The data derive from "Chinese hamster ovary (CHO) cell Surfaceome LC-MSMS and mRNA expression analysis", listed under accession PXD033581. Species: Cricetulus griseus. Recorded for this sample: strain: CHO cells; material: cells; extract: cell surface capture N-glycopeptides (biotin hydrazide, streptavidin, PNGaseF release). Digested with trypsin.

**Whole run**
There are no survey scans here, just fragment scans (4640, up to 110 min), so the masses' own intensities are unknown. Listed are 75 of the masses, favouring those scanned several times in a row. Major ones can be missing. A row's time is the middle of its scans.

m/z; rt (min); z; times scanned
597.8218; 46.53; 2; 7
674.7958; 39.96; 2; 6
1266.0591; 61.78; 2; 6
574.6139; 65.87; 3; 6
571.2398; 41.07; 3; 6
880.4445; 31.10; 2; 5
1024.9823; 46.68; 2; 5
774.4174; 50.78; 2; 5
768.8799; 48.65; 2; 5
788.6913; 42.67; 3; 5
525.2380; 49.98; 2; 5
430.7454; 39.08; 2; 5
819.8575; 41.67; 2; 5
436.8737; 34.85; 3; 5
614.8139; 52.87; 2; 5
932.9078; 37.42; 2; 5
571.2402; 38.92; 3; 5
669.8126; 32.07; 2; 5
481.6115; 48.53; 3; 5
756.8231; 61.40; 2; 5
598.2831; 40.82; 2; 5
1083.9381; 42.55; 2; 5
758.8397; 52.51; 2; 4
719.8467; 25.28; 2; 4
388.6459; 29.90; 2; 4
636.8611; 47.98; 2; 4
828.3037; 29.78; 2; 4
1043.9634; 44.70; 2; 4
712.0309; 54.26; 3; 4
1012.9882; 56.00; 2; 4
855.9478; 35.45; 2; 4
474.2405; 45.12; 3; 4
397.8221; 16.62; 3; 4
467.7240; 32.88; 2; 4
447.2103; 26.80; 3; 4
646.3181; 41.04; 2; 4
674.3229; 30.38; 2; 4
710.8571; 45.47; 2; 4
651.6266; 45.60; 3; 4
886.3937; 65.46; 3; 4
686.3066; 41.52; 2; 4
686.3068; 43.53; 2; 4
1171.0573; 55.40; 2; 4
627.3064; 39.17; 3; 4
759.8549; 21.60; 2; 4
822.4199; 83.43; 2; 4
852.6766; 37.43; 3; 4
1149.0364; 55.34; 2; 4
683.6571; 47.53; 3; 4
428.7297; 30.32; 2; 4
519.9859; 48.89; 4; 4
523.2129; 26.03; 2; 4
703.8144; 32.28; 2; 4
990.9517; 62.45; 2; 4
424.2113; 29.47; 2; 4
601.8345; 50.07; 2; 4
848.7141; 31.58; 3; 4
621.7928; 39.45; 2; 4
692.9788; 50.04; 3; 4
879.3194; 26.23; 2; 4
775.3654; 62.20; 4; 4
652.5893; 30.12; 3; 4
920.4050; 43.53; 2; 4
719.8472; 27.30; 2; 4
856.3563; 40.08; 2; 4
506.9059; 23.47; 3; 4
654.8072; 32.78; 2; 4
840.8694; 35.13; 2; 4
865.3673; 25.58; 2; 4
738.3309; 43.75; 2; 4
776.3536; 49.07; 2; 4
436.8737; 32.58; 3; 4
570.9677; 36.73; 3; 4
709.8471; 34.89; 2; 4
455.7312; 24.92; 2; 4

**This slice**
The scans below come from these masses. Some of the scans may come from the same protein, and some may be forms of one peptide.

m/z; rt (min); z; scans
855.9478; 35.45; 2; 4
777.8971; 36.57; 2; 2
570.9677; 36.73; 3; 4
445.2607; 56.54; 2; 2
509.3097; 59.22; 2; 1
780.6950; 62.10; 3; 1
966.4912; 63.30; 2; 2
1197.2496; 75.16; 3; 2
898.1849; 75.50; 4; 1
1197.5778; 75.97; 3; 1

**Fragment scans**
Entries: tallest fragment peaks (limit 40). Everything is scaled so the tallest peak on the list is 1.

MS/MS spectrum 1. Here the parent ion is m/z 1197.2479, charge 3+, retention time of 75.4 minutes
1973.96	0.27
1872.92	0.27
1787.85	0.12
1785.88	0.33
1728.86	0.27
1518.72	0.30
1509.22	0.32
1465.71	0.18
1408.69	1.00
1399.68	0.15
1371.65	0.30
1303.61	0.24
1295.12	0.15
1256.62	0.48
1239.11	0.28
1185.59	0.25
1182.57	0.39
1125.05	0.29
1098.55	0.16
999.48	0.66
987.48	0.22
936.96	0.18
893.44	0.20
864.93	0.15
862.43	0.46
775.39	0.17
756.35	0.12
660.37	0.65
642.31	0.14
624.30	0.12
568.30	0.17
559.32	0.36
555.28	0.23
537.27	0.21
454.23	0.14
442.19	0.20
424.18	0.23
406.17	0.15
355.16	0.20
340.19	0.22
Top hit: EAATSLSNPIEIDFQTSGPIFN[Deamidated]ASVHSDTPSVTR
Est. probability: 99%
Identified fragments:
m/z 1408.69: y_26^2
m/z 999.48: y_9
m/z 660.37: y_6
m/z 1256.62: y_12
m/z 862.43: y_8
m/z 1182.57: y_22^2
m/z 559.32: y_5
m/z 1785.88: y_17
m/z 1509.22: y_28^2
m/z 1371.65: y_13
m/z 1518.72: y_14
m/z 1125.05: y_21^2
m/z 1239.11: y_23^2
m/z 1728.86: y_16
m/z 1872.92: y_18
m/z 1973.96: y_19
m/z 1185.59: y_11
m/z 1303.61: y_24^2
m/z 555.28: b_6-18
m/z 987.48: y_19^2
m/z 340.19: internal PIE
m/z 893.44: y_17^2
m/z 442.19: b_5-18
m/z 355.16: b_4-18
m/z 936.96: y_18^2
m/z 775.39: y_7
m/z 568.30: internal PIEID
m/z 1098.55: y_10
m/z 864.93: y_16^2
m/z 1295.12: y_24-17^2
m/z 454.23: internal NPIE
m/z 642.31: b_7-18
m/z 756.35: b_8-18
m/z 1787.85: b_17-17

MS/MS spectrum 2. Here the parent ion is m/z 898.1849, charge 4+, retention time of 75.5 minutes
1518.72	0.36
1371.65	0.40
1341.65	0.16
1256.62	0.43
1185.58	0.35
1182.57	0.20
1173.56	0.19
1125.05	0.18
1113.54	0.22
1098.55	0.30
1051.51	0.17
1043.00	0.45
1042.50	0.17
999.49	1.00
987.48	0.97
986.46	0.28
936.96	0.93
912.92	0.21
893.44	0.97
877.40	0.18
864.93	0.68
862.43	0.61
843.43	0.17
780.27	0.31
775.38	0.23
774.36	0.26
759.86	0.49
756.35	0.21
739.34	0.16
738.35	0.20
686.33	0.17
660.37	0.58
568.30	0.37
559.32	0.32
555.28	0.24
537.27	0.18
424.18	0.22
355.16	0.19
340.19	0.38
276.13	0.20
The same neutral mass as scan 1, at another charge and at about the same time. Shared peaks include that scan's y_12, y_13, y_14, y_16^2, y_17^2, y_18^2, y_19^2 and y_21^2.
Top hit: EAATSLSNPIEIDFQTSGPIFN[Deamidated]ASVHSDTPSVTR
Est. probability: 99%
Identified fragments:
m/z 999.49: y_9
m/z 893.44: y_17^2
m/z 987.48: y_19^2
m/z 936.96: y_18^2
m/z 864.93: y_16^2
m/z 862.43: y_8
m/z 660.37: y_6
m/z 759.86: y_14^2
m/z 1043.00: y_20-17^2
m/z 1256.62: y_12
m/z 1371.65: y_13
m/z 340.19: internal PIE
m/z 568.30: internal PIEID
m/z 1518.72: y_14
m/z 1185.58: y_11
m/z 559.32: y_5
m/z 1098.55: y_10
m/z 774.36: b_8
m/z 555.28: b_6-18
m/z 1113.54: b_11
m/z 756.35: b_8-18
m/z 276.13: internal FQ
m/z 355.16: b_4-18
m/z 1173.56: y_22-18^2
m/z 1125.05: y_21^2
m/z 686.33: y_13^2
m/z 1051.51: y_20^2
m/z 1042.50: y_20-18^2
m/z 1341.65: b_13

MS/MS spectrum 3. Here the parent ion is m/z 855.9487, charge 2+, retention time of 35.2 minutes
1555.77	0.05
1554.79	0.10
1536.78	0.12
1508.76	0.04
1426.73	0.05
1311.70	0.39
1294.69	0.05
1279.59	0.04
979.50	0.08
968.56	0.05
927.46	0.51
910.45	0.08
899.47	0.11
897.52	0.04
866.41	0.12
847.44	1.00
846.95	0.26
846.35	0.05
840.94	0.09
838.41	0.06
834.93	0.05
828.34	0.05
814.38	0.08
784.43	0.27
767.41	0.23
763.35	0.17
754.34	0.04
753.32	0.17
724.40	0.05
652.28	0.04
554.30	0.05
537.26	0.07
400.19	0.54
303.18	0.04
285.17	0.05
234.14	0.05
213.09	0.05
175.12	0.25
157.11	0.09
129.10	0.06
Top hit: RQN[Deamidated]QSQALPPSSLQR
Est. probability: 99%
Identified fragments:
m/z 847.44: parent-17^2
m/z 400.19: b_3
m/z 927.46: b_8
m/z 1311.70: y_12
m/z 784.43: y_7
m/z 846.95: parent-18^2
m/z 175.12: y_1
m/z 767.41: y_7-17
m/z 1536.78: b_14
m/z 899.47: a_8
m/z 1554.79: y_14
m/z 157.11: y_1-18
m/z 910.45: b_8-17
m/z 814.38: b_7
m/z 1294.69: y_12-17
m/z 285.17: b_2
m/z 1426.73: y_13
m/z 968.56: y_9
m/z 303.18: y_2
m/z 897.52: y_8

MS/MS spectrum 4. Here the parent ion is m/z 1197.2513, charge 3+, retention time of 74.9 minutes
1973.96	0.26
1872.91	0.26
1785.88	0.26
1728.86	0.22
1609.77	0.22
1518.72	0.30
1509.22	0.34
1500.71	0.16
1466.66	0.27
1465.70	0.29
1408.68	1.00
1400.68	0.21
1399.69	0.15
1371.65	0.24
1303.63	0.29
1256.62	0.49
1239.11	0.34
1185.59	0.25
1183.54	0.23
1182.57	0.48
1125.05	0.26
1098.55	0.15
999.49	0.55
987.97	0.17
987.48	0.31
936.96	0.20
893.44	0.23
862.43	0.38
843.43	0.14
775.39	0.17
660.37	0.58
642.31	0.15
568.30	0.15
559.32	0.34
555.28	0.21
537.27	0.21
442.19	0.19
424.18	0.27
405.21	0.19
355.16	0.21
The same precursor as scan 1 and at about the same time. Shared peaks include scan 1's y_19, y_19^2, y_21^2, y_22^2, y_23^2, y_24^2, y_26^2 and y_28^2.
Top hit: EAATSLSNPIEIDFQTSGPIFN[Deamidated]ASVHSDTPSVTR
Est. probability: 99%
Identified fragments:
m/z 1408.68: y_26^2
m/z 660.37: y_6
m/z 999.49: y_9
m/z 1256.62: y_12
m/z 1182.57: y_22^2
m/z 862.43: y_8
m/z 1239.11: y_23^2
m/z 559.32: y_5
m/z 1509.22: y_28^2
m/z 987.48: y_19^2
m/z 1518.72: y_14
m/z 1465.70: b_28^2
m/z 1303.63: y_24^2
m/z 1785.88: y_17
m/z 1872.91: y_18
m/z 1973.96: y_19
m/z 1125.05: y_21^2
m/z 1185.59: y_11
m/z 1371.65: y_13
m/z 893.44: y_17^2
m/z 1728.86: y_16
m/z 555.28: b_6-18
m/z 355.16: b_4-18
m/z 936.96: y_18^2
m/z 442.19: b_5-18
m/z 775.39: y_7
m/z 1500.71: y_14-18
m/z 1098.55: y_10
m/z 642.31: b_7-18
m/z 1399.69: y_26-18^2
m/z 568.30: internal PIEID

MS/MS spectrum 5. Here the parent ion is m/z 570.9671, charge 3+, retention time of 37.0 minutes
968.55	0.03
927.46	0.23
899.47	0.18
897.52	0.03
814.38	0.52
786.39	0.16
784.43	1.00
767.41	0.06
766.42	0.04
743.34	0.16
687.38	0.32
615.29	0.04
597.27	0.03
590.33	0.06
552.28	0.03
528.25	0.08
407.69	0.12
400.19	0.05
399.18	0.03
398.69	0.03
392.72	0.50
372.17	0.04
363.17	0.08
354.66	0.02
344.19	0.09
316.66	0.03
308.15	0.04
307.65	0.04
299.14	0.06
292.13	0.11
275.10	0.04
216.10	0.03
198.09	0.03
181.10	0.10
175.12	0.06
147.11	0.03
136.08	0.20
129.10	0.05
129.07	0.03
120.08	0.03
Same neutral mass as scan 3, in a different charge state, but 2 min later. Shared peaks include scan 3's b_3, b_7, b_8, y_1, y_7, y_8 and y_9.
Top hit: RQN[Deamidated]QSQALPPSSLQR
Est. probability: 95%
Identified fragments:
m/z 784.43: y_7
m/z 814.38: b_7
m/z 392.72: y_7^2
m/z 687.38: y_6
m/z 927.46: b_8
m/z 899.47: a_8
m/z 743.34: b_6
m/z 407.69: b_7^2
m/z 344.19: y_6^2
m/z 528.25: b_4
m/z 363.17: b_6-18^2
m/z 767.41: y_7-17
m/z 299.14: b_5-18^2
m/z 590.33: y_5
m/z 175.12: y_1
m/z 400.19: b_3
m/z 372.17: b_6^2
m/z 615.29: b_5
m/z 766.42: y_7-18
m/z 308.15: b_5^2
m/z 398.69: b_7-18^2
m/z 597.27: b_5-18
m/z 216.10: internal QS
m/z 399.18: b_7-17^2
m/z 897.52: y_8
m/z 552.28: b_10-18^2
m/z 198.09: internal QS-18
m/z 968.55: y_9

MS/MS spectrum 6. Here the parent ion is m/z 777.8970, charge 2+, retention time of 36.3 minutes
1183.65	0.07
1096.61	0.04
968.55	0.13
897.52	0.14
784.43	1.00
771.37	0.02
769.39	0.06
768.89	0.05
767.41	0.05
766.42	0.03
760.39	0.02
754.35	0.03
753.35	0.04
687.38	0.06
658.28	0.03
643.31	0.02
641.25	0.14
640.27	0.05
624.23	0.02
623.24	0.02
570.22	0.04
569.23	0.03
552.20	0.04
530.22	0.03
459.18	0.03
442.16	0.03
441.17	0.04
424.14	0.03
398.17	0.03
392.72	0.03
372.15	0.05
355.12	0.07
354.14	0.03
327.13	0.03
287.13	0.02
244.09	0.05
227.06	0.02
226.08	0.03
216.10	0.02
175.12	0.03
Compared with scan 5, this peptide measures about 156.10 Da lighter. Shared peaks include scan 5's y_1, y_6, y_7, y_7^2, y_8 and y_9. Moved by the same mass: that scan's b_3 to 244.09 (b_2 here), b_4 to 372.15 (b_3 here), b_5 to 459.18 (b_4 here), b_7 to 658.28 (b_6 here), b_8 to 771.37 (b_7 here).
Top hit: QN[Deamidated]QSQALPPSSLQR
Est. probability: 99%
Identified fragments:
m/z 784.43: y_7
m/z 897.52: y_8
m/z 641.25: b_6-17
m/z 968.55: y_9
m/z 1183.65: y_11
m/z 355.12: b_3-17
m/z 687.38: y_6
m/z 769.39: parent-18^2+i
m/z 244.09: b_2
m/z 372.15: b_3
m/z 767.41: y_7-17
m/z 768.89: parent-18^2
m/z 640.27: b_6-18
m/z 753.35: b_7-18
m/z 570.22: b_5-17
m/z 1096.61: y_10
m/z 441.17: b_4-18
m/z 442.16: b_4-17
m/z 658.28: b_6
m/z 459.18: b_4
m/z 175.12: y_1
m/z 766.42: y_7-18
m/z 226.08: b_2-18
m/z 354.14: b_3-18
m/z 569.23: b_5-18
m/z 392.72: y_7^2
m/z 287.13: internal SQA
m/z 216.10: a_2
m/z 771.37: b_7
m/z 227.06: b_2-17

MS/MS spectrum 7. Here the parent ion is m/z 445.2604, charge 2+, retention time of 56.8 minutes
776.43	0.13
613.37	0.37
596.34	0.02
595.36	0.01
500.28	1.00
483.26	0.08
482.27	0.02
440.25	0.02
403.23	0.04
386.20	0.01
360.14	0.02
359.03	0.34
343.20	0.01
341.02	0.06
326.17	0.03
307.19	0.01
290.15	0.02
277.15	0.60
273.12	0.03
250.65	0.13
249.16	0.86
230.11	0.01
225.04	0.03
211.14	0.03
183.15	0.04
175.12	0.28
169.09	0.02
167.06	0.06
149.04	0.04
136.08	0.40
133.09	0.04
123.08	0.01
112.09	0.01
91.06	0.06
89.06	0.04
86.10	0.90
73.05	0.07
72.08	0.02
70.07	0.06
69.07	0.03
Top hit: IYIPLN[Deamidated]R
Est. probability: 99%
Identified fragments:
m/z 500.28: y_4
m/z 86.10: imm. L/I
m/z 249.16: a_2
m/z 277.15: b_2
m/z 136.08: imm. Y
m/z 613.37: y_5
m/z 175.12: y_1
m/z 250.65: y_4^2
m/z 776.43: y_6
m/z 483.26: y_4-17
m/z 70.07: imm. P
m/z 183.15: internal IP-28
m/z 403.23: y_3
m/z 211.14: internal IP
m/z 273.12: y_2-17
m/z 326.17: internal PLN[Deamidated]
m/z 290.15: y_2
m/z 482.27: y_4-18
m/z 596.34: y_5-17
m/z 307.19: y_5^2
m/z 386.20: y_3-17
m/z 112.09: imm. R-17

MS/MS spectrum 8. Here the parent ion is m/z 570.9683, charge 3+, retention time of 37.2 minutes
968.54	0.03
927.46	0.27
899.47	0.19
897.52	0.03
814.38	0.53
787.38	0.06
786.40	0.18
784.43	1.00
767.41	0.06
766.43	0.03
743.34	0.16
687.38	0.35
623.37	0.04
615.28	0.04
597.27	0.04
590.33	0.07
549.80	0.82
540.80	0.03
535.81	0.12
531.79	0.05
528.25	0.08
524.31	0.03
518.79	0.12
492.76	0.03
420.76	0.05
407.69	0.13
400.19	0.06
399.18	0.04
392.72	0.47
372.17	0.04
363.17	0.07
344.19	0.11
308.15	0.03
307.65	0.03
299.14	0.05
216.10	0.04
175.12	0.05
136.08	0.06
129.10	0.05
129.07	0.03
Same neutral mass as scan 3, in a different charge state, but 2 min later. Shared peaks include scan 3's b_3, b_7, b_8, y_1, y_7, y_8 and y_9.
Top hit: RQN[Deamidated]QSQALPPSSLQR
Est. probability: 95%
Identified fragments:
m/z 784.43: y_7
m/z 814.38: b_7
m/z 392.72: y_7^2
m/z 687.38: y_6
m/z 927.46: b_8
m/z 899.47: a_8
m/z 743.34: b_6
m/z 407.69: b_7^2
m/z 344.19: y_6^2
m/z 528.25: b_4
m/z 363.17: b_6-18^2
m/z 590.33: y_5
m/z 400.19: b_3
m/z 299.14: b_5-18^2
m/z 175.12: y_1
m/z 615.28: b_5
m/z 597.27: b_5-18
m/z 399.18: b_7-17^2
m/z 216.10: internal QS
m/z 372.17: b_6^2
m/z 968.54: y_9
m/z 308.15: b_5^2
m/z 897.52: y_8

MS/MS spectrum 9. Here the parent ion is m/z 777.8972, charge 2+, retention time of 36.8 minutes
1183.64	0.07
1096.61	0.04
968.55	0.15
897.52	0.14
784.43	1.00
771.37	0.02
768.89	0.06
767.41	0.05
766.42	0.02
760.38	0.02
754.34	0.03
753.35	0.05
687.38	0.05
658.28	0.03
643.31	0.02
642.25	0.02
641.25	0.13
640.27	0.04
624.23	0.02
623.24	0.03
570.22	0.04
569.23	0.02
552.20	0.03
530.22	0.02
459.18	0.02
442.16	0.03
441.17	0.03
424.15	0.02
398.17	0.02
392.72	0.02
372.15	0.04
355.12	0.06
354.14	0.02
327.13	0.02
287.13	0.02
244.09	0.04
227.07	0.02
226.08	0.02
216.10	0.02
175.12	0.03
Same precursor as scan 6. Shared peaks include that scan's y_1, y_6, y_7, y_7^2, y_8, y_9, y_10 and y_11.
Top hit: QN[Deamidated]QSQALPPSSLQR
Est. probability: 99%
Identified fragments:
m/z 784.43: y_7
m/z 968.55: y_9
m/z 897.52: y_8
m/z 641.25: b_6-17
m/z 1183.64: y_11
m/z 355.12: b_3-17
m/z 768.89: parent-18^2
m/z 753.35: b_7-18
m/z 687.38: y_6
m/z 767.41: y_7-17
m/z 1096.61: y_10
m/z 244.09: b_2
m/z 372.15: b_3
m/z 570.22: b_5-17
m/z 640.27: b_6-18
m/z 658.28: b_6
m/z 441.17: b_4-18
m/z 442.16: b_4-17
m/z 754.34: b_7-17
m/z 175.12: y_1
m/z 459.18: b_4
m/z 569.23: b_5-18
m/z 392.72: y_7^2
m/z 216.10: a_2
m/z 226.08: b_2-18
m/z 287.13: internal SQA
m/z 766.42: y_7-18
m/z 771.37: b_7
m/z 354.14: b_3-18
m/z 227.07: b_2-17

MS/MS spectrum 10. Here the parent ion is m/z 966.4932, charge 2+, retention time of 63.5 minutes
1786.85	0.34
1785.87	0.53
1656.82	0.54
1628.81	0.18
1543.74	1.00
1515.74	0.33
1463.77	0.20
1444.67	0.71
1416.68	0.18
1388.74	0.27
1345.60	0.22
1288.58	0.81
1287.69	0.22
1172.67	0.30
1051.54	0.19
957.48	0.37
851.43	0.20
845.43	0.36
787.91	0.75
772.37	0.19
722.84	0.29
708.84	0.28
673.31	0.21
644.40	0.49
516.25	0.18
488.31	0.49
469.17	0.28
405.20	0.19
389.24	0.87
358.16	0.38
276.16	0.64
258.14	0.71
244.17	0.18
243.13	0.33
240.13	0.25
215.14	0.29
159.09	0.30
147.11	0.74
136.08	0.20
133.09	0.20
Top hit: LEN[Deamidated]WTDASRVDGVVLEK
Est. probability: 99%
Identified fragments:
m/z 1543.74: b_14
m/z 389.24: y_3
m/z 1288.58: b_11
m/z 787.91: y_14^2
m/z 147.11: y_1
m/z 1444.67: b_13
m/z 258.14: y_2-18
m/z 276.16: y_2
m/z 1656.82: b_15
m/z 1785.87: b_16
m/z 488.31: y_4
m/z 644.40: y_6
m/z 358.16: b_3
m/z 957.48: parent-18^2
m/z 845.43: y_15^2
m/z 243.13: b_2
m/z 1515.74: a_14
m/z 1172.67: y_11
m/z 159.09: imm. W
m/z 722.84: b_13^2
m/z 215.14: a_2
m/z 1388.74: y_13
m/z 1345.60: b_12
m/z 1287.69: y_12
m/z 673.31: b_12^2
m/z 772.37: b_14^2
m/z 1416.68: a_13

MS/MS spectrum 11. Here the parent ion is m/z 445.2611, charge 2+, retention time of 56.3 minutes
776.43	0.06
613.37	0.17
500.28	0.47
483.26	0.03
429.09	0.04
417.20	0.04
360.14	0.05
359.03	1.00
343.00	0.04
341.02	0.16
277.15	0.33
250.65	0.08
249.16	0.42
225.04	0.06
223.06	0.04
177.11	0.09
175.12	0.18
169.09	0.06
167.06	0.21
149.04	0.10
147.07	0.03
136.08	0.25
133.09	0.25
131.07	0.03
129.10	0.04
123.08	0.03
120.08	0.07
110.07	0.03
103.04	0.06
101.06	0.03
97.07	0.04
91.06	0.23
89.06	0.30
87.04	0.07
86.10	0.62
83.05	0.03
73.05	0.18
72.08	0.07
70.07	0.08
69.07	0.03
Same precursor as scan 7. Recurring here: scan 7's b_2, y_1, y_4, y_4^2, y_5 and y_6.
Top hit: IYIPLN[Deamidated]R
Est. probability: 95%
Identified fragments:
m/z 86.10: imm. L/I
m/z 500.28: y_4
m/z 249.16: a_2
m/z 277.15: b_2
m/z 136.08: imm. Y
m/z 175.12: y_1
m/z 613.37: y_5
m/z 250.65: y_4^2
m/z 70.07: imm. P
m/z 776.43: y_6
m/z 483.26: y_4-17

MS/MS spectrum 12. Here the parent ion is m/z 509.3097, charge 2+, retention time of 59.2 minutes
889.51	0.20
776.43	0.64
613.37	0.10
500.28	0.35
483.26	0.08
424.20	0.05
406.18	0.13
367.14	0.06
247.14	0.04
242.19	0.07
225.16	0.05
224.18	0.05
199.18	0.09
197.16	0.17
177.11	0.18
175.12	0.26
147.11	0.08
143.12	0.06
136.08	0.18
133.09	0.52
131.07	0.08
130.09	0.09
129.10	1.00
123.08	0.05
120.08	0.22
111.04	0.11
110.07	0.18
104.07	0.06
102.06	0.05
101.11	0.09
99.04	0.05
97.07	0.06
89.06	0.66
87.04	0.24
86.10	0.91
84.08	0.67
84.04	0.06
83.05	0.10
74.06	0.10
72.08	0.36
Compared with scan 11, the neutral mass is about 128.10 Da heavier. The peaks in common include scan 11's y_1, y_4, y_5 and y_6.
Top hit: KIYIPLN[Deamidated]R
Est. probability: 90%
Identified fragments:
m/z 86.10: imm. L/I
m/z 84.08: imm. K-17
m/z 776.43: y_6
m/z 500.28: y_4
m/z 175.12: y_1
m/z 889.51: y_7
m/z 136.08: imm. Y
m/z 613.37: y_5
m/z 101.11: a_1
m/z 483.26: y_4-17
m/z 242.19: b_2
m/z 225.16: b_2-17
m/z 224.18: b_2-18

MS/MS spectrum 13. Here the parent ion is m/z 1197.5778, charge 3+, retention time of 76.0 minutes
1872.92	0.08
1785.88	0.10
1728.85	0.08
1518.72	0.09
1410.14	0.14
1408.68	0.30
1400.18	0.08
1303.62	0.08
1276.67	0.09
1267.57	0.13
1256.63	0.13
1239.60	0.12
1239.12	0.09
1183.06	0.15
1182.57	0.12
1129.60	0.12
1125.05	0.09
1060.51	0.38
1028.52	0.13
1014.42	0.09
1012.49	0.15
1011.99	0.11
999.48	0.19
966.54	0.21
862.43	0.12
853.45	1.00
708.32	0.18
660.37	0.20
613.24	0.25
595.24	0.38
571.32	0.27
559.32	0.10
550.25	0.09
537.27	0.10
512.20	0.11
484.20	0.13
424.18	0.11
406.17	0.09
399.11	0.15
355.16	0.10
Relative to scan 4, the neutral mass is about 0.98 Da heavier. Shared peaks include that scan's y_14, y_16, y_17, y_18, y_21^2, y_22^2, y_23^2 and y_24^2.
Top hit: EAATSLSN[Deamidated]PIEIDFQTSGPIFN[Deamidated]ASVHSDTPSVTR
Est. probability: 60%
Not ruled out: EAATSLSNPIEIDFQTSGPIFN[Deamidated]ASVHSDTPSVTR picked at isotope +1 (confidence 25%); something else (confidence 15%)
Deamidation and a 13C precursor both add about 1 Da.
Identified fragments, taking the likeliest candidate:
m/z 1408.68: b_27^2
m/z 660.37: y_6
m/z 999.48: y_9
m/z 1256.63: y_12
m/z 862.43: y_8
m/z 1182.57: y_22^2
m/z 1239.60: y_12-17
m/z 355.16: b_4-18
m/z 559.32: y_5
m/z 1785.88: y_17
m/z 1518.72: y_14
m/z 1125.05: y_21^2
m/z 1239.12: y_23^2
m/z 1728.85: y_16
m/z 1872.92: y_18
m/z 1400.18: y_26-17^2
m/z 1303.62: y_24^2

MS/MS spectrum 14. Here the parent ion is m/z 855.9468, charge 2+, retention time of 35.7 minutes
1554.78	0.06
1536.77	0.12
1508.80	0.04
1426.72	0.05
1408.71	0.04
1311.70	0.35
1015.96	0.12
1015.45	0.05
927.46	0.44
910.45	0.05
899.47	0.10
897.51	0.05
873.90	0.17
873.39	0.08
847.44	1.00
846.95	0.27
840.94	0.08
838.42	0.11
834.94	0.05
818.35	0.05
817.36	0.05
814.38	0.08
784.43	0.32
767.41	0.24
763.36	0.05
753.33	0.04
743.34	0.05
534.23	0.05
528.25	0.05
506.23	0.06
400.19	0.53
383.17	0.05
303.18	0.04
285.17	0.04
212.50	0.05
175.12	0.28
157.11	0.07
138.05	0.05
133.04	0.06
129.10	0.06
The same neutral mass as scan 5, in a different charge state. Recurring here: that scan's b_3, b_4, b_6, b_7, b_8, y_1, y_7 and y_8.
Top hit: RQN[Deamidated]QSQALPPSSLQR
Est. probability: 99%
Identified fragments:
m/z 847.44: parent-17^2
m/z 400.19: b_3
m/z 927.46: b_8
m/z 1311.70: y_12
m/z 784.43: y_7
m/z 175.12: y_1
m/z 846.95: parent-18^2
m/z 767.41: y_7-17
m/z 1536.77: b_14
m/z 899.47: a_8
m/z 814.38: b_7
m/z 157.11: y_1-18
m/z 1554.78: y_14
m/z 383.17: b_3-17
m/z 897.51: y_8
m/z 1426.72: y_13
m/z 743.34: b_6
m/z 910.45: b_8-17
m/z 528.25: b_4
m/z 285.17: b_2
m/z 1408.71: b_13
m/z 303.18: y_2

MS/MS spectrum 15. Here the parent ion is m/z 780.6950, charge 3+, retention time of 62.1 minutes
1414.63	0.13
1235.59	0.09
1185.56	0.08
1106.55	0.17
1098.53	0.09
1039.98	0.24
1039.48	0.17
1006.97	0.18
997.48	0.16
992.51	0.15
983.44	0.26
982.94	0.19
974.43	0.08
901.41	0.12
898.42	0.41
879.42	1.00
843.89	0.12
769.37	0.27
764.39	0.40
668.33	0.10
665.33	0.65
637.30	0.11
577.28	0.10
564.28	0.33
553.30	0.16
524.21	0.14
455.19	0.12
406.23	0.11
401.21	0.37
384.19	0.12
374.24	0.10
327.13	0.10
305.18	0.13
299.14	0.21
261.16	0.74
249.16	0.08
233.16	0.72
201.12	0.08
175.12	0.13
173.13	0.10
Top hit: YYQSIYDTAENIN[Deamidated]VTYPER
Est. probability: 99%
Identified fragments:
m/z 879.42: y_7
m/z 665.33: y_5
m/z 764.39: y_6
m/z 401.21: y_3
m/z 564.28: y_4
m/z 299.14: a_2
m/z 1106.55: y_9
m/z 992.51: y_8
m/z 524.21: b_4-18
m/z 175.12: y_1
m/z 384.19: y_3-17
m/z 455.19: b_3
m/z 637.30: b_5-18
m/z 327.13: b_2
m/z 173.13: internal SI-28
m/z 1235.59: y_10
m/z 201.12: internal SI

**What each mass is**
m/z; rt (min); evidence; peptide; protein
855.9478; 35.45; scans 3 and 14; RQN[Deamidated]QSQALPPSSLQR; Ncstn
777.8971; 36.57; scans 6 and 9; QN[Deamidated]QSQALPPSSLQR; Ncstn
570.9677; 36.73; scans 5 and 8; RQN[Deamidated]QSQALPPSSLQR; Ncstn
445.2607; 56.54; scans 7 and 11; IYIPLN[Deamidated]R; Ncstn
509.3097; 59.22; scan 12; KIYIPLN[Deamidated]R; Ncstn
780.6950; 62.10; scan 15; YYQSIYDTAENIN[Deamidated]VTYPER; Ncstn
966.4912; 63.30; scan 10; LEN[Deamidated]WTDASRVDGVVLEK; Ptgfrn
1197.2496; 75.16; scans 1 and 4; EAATSLSNPIEIDFQTSGPIFN[Deamidated]ASVHSDTPSVTR; Ptgfrn
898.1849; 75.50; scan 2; EAATSLSNPIEIDFQTSGPIFN[Deamidated]ASVHSDTPSVTR; Ptgfrn
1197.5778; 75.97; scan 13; EAATSLSN[Deamidated]PIEIDFQTSGPIFN[Deamidated]ASVHSDTPSVTR (uncertain); Ptgfrn

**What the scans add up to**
- Scans 1, 2, 4, 10 and 13: 2 peptides of Prostaglandin F2 receptor negative regulator (Ptgfrn, A0A9J7J584). These scans cover residues 772-788 and 826-859 of its 1035 residues.
- Scans 3, 5, 6, 7, 8, 9, 11, 12, 14 and 15: 5 peptides of Nicastrin (Ncstn, A0A8C2QG42). These scans cover residues 39-46, 415-429 and 452-470 of its 709 residues.